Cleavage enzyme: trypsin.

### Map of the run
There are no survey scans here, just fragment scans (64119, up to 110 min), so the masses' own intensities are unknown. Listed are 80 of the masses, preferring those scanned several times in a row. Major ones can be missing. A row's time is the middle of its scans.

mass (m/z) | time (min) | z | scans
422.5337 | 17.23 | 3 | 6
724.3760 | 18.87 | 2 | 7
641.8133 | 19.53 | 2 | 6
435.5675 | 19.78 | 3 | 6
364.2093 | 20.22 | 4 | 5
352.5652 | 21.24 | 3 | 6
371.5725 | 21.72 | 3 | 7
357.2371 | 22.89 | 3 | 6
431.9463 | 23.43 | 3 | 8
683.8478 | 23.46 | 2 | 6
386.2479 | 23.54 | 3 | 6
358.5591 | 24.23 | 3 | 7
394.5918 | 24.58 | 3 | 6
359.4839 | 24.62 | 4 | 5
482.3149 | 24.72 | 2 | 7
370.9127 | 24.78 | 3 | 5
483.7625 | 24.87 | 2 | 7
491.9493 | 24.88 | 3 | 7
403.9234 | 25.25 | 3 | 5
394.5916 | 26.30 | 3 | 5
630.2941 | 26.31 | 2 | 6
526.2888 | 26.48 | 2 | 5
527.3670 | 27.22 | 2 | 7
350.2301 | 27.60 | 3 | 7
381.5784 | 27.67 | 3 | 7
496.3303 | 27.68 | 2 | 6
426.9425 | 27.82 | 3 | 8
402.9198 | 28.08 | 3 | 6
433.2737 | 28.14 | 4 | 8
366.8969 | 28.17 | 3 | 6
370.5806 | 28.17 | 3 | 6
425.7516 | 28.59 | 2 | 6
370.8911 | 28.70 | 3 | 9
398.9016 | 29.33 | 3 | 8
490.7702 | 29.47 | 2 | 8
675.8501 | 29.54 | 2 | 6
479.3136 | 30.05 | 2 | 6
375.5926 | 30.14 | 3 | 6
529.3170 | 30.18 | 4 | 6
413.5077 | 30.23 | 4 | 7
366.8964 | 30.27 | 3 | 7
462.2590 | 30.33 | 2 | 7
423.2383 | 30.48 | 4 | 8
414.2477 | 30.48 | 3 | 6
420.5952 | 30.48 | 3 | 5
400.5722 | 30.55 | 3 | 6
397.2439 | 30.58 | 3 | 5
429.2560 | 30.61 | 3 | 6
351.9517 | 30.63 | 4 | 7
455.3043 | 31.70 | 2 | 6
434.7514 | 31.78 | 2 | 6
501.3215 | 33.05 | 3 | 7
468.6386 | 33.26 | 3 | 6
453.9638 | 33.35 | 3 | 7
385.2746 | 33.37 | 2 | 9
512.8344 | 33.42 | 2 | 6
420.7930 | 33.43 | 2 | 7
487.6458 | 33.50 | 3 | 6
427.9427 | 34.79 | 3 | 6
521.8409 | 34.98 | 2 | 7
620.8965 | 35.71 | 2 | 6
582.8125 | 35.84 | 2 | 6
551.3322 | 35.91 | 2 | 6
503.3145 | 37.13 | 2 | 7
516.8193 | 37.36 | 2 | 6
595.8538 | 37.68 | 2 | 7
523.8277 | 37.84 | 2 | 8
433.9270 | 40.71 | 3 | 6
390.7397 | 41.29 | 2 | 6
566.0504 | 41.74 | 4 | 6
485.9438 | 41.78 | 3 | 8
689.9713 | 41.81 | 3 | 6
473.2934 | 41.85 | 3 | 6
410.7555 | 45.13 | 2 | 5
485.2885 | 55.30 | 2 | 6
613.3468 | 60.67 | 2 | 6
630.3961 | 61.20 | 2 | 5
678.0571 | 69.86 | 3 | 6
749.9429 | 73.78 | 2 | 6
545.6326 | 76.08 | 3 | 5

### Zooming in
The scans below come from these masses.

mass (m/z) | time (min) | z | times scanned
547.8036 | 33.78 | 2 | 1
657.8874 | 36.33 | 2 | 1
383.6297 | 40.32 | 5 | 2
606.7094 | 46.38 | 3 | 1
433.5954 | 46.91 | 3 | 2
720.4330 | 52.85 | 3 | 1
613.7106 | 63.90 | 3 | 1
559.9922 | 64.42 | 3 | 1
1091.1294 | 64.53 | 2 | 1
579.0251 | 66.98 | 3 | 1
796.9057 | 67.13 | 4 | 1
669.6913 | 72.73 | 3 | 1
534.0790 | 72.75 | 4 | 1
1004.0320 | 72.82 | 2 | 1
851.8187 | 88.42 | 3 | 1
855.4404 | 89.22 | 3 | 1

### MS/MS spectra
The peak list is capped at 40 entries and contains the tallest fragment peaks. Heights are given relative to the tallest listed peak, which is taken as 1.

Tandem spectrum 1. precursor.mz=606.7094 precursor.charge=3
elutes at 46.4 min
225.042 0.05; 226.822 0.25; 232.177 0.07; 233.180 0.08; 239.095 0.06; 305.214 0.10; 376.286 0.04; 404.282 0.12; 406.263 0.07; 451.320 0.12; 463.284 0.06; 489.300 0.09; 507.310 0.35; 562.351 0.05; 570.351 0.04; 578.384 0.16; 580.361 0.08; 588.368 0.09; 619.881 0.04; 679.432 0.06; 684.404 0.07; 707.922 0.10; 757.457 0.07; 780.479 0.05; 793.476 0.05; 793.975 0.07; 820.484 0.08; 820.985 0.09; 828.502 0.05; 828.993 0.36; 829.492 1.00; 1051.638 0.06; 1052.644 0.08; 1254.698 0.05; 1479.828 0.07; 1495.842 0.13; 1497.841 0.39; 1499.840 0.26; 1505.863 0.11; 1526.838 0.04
Fragment ions:
  451.320 y1
  580.361 y2
  679.432 y3
  780.479 y4
  707.922 y7++
  404.282 b1
  570.351 b5++
  619.881 b6++
  684.404 b7++
  562.351 y2-H2O
  376.286 a1
  305.214 whole tag
Potential peptides:
  (tmtpro)-VSDK(tmtpro)TVEK(tmtpro), probability 99%

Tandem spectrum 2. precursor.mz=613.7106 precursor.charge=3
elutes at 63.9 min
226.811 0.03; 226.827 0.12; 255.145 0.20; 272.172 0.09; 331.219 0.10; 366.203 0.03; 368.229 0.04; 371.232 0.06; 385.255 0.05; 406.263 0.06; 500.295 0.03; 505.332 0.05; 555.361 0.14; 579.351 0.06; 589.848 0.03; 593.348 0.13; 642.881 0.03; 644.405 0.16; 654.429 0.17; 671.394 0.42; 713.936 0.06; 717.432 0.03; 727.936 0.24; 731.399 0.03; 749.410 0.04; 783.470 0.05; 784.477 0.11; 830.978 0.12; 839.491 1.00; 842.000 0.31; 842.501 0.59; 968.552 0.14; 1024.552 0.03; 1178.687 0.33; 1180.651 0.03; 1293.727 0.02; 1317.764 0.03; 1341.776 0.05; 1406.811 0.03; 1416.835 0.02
Fragment ions:
  272.172 y2
  385.255 y3
  555.361 y5
  654.429 y6
  783.470 y7
  968.552 y9
  1178.687 y11
  589.848 y11++
  717.432 y13++
  406.263 b1
  505.332 b2
  331.219 b3++
  593.348 b8++
  642.881 b9++
  1341.776 b10
  671.394 b10++
  727.936 b11++
  784.477 b12++
  255.145 y2-NH3
  368.229 y3-NH3
  1317.764 y12-NH3
  1416.835 y13-NH3
  644.405 b3-NH3
  371.232 b4-NH3++
Potential peptides:
  (tmtpro)-TVRPIANEVGILPR, probability 50%
  (tmtpro)-TVRPIANEVGLLPR, probability 50%

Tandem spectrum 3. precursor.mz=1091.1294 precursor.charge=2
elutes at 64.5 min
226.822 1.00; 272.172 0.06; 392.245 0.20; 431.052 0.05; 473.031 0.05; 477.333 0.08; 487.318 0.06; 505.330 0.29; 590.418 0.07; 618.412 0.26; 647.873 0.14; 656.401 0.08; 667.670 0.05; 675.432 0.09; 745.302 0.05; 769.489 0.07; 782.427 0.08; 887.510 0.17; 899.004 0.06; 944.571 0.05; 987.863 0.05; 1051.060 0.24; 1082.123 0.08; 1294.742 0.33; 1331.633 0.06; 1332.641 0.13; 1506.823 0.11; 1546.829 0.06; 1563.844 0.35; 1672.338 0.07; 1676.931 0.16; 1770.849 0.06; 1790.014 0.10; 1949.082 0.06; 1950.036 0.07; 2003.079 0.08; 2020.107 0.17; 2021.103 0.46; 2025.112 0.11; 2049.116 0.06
Fragment ions:
  272.172 y2
  1294.742 y8
  647.873 y8++
  1506.823 y10
  1563.844 y11
  782.427 y11++
  1676.931 y12
  1790.014 y13
  392.245 b1
  505.330 b2
  618.412 b3
  675.432 b4
  887.510 b6
  899.004 b11++
  1546.829 y11-NH3
  487.318 b2-H2O
  477.333 a2
  590.418 a3
  1082.123 p-H2O++
Potential peptides:
  (tmtpro)-SLIGPDGEQYK(tmtpro)LPR, probability 99%

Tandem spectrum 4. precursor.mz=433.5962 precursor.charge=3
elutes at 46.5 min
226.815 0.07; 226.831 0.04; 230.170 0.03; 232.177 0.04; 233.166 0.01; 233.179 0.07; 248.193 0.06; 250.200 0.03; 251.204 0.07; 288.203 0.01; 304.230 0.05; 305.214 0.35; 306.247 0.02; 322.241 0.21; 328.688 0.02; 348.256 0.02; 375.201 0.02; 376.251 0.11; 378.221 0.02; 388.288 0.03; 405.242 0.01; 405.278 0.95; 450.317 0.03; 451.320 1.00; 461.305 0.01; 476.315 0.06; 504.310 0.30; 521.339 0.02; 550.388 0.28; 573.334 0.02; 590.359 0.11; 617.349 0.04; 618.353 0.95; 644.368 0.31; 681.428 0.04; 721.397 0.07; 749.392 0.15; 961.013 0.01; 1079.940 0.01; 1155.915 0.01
Fragment ions:
  451.320 y1
  550.388 y2
  681.428 y3
  376.251 b1
  504.310 b3
  618.353 b4
  749.392 b5
  348.256 a1
  405.278 a2
  476.315 a3
  590.359 a4
  721.397 a5
  305.214 whole tag
Potential peptides:
  (tmtpro)-AGANMVK(tmtpro), probability 99%

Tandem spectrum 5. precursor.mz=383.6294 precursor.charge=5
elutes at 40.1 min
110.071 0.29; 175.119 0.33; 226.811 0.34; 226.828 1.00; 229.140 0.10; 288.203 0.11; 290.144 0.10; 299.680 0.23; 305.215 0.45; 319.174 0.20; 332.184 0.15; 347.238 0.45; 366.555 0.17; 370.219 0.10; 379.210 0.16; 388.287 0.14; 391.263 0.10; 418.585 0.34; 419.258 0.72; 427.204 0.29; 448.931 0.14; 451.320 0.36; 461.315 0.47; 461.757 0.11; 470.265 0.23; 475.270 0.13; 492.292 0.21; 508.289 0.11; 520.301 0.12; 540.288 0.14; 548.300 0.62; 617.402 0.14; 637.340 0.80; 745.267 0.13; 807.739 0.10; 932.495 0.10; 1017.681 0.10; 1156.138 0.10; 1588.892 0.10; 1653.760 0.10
Fragment ions: -
Potential peptides: no confident match

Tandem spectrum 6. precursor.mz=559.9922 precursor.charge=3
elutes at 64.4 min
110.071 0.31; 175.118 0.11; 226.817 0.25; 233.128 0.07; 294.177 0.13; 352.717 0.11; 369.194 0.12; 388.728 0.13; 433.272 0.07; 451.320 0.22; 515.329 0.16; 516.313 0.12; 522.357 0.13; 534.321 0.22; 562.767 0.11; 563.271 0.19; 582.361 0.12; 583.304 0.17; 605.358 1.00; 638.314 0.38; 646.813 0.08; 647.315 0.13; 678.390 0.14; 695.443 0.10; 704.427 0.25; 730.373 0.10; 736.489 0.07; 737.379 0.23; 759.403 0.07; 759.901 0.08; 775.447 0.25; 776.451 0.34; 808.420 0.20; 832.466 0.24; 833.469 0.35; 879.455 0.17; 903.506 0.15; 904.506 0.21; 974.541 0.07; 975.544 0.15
Fragment ions:
  175.118 y1
  515.329 y4
  678.390 y5
  775.447 y6
  832.466 y7
  974.541 y9
  433.272 b2
  534.321 b3
  605.358 b4
  704.427 b5
  516.313 b3-H2O
Potential peptides:
  (tmtpro)-GATAVAAGPYINIR, probability 99%

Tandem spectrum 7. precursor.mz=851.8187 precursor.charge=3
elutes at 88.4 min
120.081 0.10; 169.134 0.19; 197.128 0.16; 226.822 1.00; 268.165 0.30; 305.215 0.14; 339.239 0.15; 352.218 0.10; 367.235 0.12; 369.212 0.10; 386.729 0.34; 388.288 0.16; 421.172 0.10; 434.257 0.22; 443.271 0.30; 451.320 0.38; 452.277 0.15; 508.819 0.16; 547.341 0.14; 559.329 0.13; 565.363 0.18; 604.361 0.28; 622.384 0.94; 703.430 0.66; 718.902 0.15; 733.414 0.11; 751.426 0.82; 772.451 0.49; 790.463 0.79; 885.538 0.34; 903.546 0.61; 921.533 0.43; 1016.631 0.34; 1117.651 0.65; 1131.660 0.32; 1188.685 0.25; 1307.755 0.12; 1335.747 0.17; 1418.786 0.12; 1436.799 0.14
Fragment ions:
  451.320 y1
  565.363 y2
  622.384 y3
  751.426 y4
  921.533 y6
  1117.651 y8
  559.329 y8++
  434.257 b1
  547.341 b2
  604.361 b3
  703.430 b4
  790.463 b5
  903.546 b6
  1016.631 b7
  1131.660 b8
  1188.685 b9
  1335.747 b10
  1436.799 b11
  733.414 y4-H2O
  772.451 b5-H2O
  885.538 b6-H2O
  1418.786 b11-H2O
  1307.755 a10
  169.134 internal PV-CO
  197.128 internal PV
  268.165 internal PVA
  367.235 internal PVAV
  369.212 internal TPVA
  421.172 internal DGFT
  120.081 imm(F)
  305.215 whole tag
Potential peptides:
  (tmtpro)-ELGVSIIDGFTPVAVEGNK(tmtpro), probability 99%

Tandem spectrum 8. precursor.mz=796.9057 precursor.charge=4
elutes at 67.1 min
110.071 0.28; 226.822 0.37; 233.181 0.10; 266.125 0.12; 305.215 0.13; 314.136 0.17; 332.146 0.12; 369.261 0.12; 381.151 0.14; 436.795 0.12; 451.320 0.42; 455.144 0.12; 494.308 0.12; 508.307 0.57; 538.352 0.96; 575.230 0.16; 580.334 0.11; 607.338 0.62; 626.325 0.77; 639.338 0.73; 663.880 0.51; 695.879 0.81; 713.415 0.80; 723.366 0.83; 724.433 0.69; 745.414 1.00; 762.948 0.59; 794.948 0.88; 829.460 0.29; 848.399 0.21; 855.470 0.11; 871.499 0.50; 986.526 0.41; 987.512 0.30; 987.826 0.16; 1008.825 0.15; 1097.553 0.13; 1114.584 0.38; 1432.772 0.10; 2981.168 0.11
Fragment ions:
  451.320 y1
  538.352 y2
  724.433 y3
  871.499 y4
  986.526 y5
  1114.584 y6
  626.325 y7++
  723.366 y9++
  848.399 y11++
  369.261 b1++
  508.307 b3++
  639.338 b5++
  695.879 b6++
  745.414 b7++
  794.948 b8++
  1097.553 y6-NH3
  266.125 internal HQ
  332.146 internal GHH
  381.151 internal HQD
  110.071 imm(H)
  305.215 whole tag
Potential peptides:
  (tmtpro)-K(tmtpro)YDM(ox)DLVVC(triox)GHHQDFWSK(tmtpro), probability 90%

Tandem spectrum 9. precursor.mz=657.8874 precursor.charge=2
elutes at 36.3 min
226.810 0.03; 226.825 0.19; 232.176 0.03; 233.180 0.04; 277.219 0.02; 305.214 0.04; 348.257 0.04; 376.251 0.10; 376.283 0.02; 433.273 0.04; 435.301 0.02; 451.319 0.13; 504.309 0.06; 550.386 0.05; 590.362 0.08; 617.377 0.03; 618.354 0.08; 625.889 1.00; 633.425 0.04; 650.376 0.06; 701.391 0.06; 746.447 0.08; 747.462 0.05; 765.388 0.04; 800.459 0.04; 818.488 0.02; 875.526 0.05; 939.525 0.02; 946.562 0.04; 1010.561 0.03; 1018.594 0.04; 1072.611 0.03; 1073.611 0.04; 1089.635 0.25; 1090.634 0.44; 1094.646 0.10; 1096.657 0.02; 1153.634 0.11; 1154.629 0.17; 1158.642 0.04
Relative to scan 4, this peptide measures about 15.99 Da heavier. The peaks in common include scan 4's b1, b3, b4, y1 and y2. Shifted by that mass: scan 4's b5 to 765.388.
Fragment ions:
  451.319 y1
  550.386 y2
  939.525 y6
  376.251 b1
  433.273 b2
  504.309 b3
  618.354 b4
  765.388 b5
  633.425 y3-CH4SO
  875.526 y6-CH4SO
  701.391 b5-CH4SO
  800.459 b6-CH4SO
  348.257 a1
  590.362 a4
  625.889 p-CH4SO++
  305.214 whole tag
Potential peptides:
  (tmtpro)-AGANM(ox)VK(tmtpro), probability 99%

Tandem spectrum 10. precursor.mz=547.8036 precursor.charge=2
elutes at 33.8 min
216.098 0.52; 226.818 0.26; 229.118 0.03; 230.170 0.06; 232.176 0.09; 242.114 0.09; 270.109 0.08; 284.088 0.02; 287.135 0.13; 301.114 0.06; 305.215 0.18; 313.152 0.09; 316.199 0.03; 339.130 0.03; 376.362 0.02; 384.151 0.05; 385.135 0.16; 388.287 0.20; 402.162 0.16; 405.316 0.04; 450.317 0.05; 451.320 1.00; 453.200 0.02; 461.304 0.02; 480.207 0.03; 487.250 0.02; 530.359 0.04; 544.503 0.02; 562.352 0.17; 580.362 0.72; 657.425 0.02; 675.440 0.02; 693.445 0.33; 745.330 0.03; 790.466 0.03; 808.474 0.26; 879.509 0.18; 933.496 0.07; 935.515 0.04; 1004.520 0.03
Fragment ions:
  451.320 y1
  580.362 y2
  693.445 y3
  808.474 y4
  879.509 y5
  216.098 b2
  287.135 b3
  402.162 b4
  562.352 y2-H2O
  675.440 y3-H2O
  790.466 y4-H2O
  270.109 b3-NH3
  384.151 b4-H2O
  385.135 b4-NH3
  229.118 internal DL
  301.114 internal NAD
  305.215 whole tag
Potential peptides:
  TNADLEK(tmtpro), probability 99%

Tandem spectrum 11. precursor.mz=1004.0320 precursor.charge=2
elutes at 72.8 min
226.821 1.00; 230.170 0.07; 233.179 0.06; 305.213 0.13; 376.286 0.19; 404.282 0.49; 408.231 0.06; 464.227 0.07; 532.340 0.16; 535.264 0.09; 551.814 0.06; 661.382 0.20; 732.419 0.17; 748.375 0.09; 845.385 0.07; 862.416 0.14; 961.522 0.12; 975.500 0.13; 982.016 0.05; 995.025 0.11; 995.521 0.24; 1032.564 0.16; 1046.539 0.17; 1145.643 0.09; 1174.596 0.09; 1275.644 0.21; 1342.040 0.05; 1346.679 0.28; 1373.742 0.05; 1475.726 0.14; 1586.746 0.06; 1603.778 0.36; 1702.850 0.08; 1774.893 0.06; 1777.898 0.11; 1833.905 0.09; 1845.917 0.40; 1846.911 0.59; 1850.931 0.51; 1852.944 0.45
Fragment ions:
  464.227 y4
  535.264 y5
  748.375 y7
  862.416 y8
  975.500 y9
  1046.539 y10
  1174.596 y11
  1275.644 y12
  1346.679 y13
  1475.726 y14
  1603.778 y15
  404.282 b1
  532.340 b2
  661.382 b3
  732.419 b4
  961.522 b6
  1032.564 b7
  1145.643 b8
  1373.742 b10
  845.385 y8-NH3
  1586.746 y15-NH3
  376.286 a1
  995.025 p-H2O++
  995.521 p-NH3++
  305.213 whole tag
Potential peptides:
  (tmtpro)-VQEATQAINNVAGTMR, probability 99%

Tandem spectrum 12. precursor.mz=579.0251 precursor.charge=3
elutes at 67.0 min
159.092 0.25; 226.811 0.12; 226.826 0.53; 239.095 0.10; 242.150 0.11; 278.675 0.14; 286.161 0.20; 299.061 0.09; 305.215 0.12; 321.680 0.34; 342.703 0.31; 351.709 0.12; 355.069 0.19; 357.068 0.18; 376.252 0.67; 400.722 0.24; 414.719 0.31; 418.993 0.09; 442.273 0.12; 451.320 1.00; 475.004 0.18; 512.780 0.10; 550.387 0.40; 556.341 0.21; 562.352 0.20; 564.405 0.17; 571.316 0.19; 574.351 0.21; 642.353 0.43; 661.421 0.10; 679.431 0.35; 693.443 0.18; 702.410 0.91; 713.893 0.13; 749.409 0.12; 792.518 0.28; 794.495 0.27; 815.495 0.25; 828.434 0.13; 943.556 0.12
Fragment ions:
  451.320 y1
  550.387 y2
  679.431 y3
  792.518 y4
  376.252 b1
  574.351 b3
  702.410 b4
  815.495 b5
  943.556 b6
  661.421 y3-H2O
  556.341 b3-H2O
  242.150 internal QL
  305.215 whole tag
Potential peptides:
  (tmtpro)-APTQLQIEVK(tmtpro), probability 99%
Likely also present: (tmtpro)-HEAWITLEK(tmtpro) [z=3] - b2 571.316, b3 642.353, y3 693.443, y4 794.495, b4 828.434

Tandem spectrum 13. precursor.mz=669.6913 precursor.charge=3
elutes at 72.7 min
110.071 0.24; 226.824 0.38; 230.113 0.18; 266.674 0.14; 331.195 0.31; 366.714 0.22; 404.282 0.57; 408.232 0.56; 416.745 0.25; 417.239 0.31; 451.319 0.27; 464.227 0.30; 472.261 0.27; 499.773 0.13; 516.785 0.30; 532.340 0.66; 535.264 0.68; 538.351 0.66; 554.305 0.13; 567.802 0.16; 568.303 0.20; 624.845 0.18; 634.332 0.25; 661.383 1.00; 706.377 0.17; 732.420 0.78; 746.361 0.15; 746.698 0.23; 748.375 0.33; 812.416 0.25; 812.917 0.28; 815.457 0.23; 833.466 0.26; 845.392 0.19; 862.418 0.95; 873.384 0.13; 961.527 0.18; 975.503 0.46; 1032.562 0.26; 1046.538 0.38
Same neutral mass as scan 11, at another charge and at about the same time. Shared peaks include scan 11's b6, b7, y4, y5, y7, y8, y9 and y10.
Fragment ions:
  464.227 y4
  535.264 y5
  634.332 y6
  748.375 y7
  862.418 y8
  975.503 y9
  1046.538 y10
  404.282 b1
  532.340 b2
  661.383 b3
  732.420 b4
  833.466 b5
  961.527 b6
  1032.562 b7
  845.392 y8-NH3
  815.457 b5-H2O
  230.113 internal TQ
Potential peptides:
  (tmtpro)-VQEATQAINNVAGTMR, probability 99%

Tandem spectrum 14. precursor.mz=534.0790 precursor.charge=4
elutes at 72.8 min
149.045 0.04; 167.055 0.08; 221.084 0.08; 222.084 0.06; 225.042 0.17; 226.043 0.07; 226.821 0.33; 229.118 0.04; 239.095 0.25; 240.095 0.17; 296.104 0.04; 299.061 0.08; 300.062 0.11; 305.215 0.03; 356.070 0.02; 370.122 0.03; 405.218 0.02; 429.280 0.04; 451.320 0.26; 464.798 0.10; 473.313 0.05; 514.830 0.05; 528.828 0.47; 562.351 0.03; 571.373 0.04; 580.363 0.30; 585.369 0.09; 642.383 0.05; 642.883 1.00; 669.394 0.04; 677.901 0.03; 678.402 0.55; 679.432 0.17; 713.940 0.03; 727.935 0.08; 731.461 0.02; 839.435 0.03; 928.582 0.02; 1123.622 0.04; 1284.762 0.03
Fragment ions:
  451.320 y1
  580.363 y2
  679.432 y3
  429.280 b5++
  928.582 b6
  464.798 b6++
  528.828 b7++
  585.369 b8++
  1284.762 b9
  642.883 b9++
  678.402 b10++
  727.935 b11++
  562.351 y2-H2O
  669.394 b10-H2O++
  229.118 internal ID
  305.215 whole tag
Potential peptides:
  (tmtpro)-RPVSLAQIDAVVEK(tmtpro), probability 99%

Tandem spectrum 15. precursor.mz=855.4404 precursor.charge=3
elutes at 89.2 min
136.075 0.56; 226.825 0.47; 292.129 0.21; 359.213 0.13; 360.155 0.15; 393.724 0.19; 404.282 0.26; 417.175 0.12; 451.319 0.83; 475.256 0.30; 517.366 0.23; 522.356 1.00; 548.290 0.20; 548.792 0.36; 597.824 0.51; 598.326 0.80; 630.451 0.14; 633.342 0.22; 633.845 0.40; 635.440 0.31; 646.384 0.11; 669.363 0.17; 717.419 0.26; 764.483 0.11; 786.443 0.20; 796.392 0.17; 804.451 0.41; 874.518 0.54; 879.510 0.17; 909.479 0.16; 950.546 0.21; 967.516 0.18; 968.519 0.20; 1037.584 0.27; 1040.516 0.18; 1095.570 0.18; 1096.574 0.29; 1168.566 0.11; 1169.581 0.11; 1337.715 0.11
Fragment ions:
  796.392 y7
  909.479 y8
  1040.516 y9
  1168.566 y11
  404.282 b1
  517.366 b2
  630.451 b3
  874.518 b5
  1037.584 b6
  360.155 internal PFD
  417.175 internal PFDG
  136.075 imm(Y)
Potential peptides:
  (tmtpro)-VLLEDYPFDGAMLNASSVYR, probability 90%
Likely also present: (tmtpro)-VQNASYQVAAYLADEIAK(tmtpro) [z=3] - y1 451.319, y2 522.356, y3 635.440, b3 646.384, b4 717.419, y4 764.483, b5 804.451, y5 879.510, y6 950.546, b6 967.516, b7 1095.570

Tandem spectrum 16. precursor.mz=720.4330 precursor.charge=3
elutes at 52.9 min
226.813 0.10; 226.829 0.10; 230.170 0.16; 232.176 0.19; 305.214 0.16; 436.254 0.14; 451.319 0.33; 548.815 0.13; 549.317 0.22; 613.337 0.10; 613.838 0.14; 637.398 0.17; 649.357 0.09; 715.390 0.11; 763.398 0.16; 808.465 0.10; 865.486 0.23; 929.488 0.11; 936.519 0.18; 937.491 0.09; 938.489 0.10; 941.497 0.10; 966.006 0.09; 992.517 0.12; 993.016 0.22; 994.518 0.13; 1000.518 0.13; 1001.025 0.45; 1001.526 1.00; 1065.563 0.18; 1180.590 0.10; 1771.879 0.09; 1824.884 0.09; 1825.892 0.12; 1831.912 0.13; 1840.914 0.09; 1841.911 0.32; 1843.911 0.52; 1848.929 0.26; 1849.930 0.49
Fragment ions:
  451.319 y1
  808.465 y4
  305.214 whole tag
Potential peptides:
  (tmtpro)-K(tmtpro)NLQSTADLEK(tmtpro), probability 60%
  other, probability 40%
Likely also present: (tmtpro)-MNK(tmtpro)DEAGGNWK(tmtpro) [z=3] - y2 637.398, y5 865.486, y6 936.519, y7 1065.563, y8 1180.590

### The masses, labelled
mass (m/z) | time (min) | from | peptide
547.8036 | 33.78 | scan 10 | TNADLEK(tmtpro)
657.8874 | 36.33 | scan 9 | (tmtpro)-AGANM(ox)VK(tmtpro)
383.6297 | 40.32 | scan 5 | unknown
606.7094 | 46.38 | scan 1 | (tmtpro)-VSDK(tmtpro)TVEK(tmtpro)
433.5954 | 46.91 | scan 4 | (tmtpro)-AGANMVK(tmtpro)
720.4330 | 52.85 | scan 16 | (tmtpro)-K(tmtpro)NLQSTADLEK(tmtpro) (uncertain)
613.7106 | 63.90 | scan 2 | (tmtpro)-TVRPIANEVGILPR (I or L uncertain)
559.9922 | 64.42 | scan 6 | (tmtpro)-GATAVAAGPYINIR
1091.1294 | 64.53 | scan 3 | (tmtpro)-SLIGPDGEQYK(tmtpro)LPR
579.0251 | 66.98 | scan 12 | (tmtpro)-APTQLQIEVK(tmtpro)
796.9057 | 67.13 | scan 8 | (tmtpro)-K(tmtpro)YDM(ox)DLVVC(triox)GHHQDFWSK(tmtpro)
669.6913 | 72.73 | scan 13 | (tmtpro)-VQEATQAINNVAGTMR
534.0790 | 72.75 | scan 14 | (tmtpro)-RPVSLAQIDAVVEK(tmtpro)
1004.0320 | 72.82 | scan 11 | (tmtpro)-VQEATQAINNVAGTMR
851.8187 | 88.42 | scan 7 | (tmtpro)-ELGVSIIDGFTPVAVEGNK(tmtpro)
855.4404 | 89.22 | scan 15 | (tmtpro)-VLLEDYPFDGAMLNASSVYR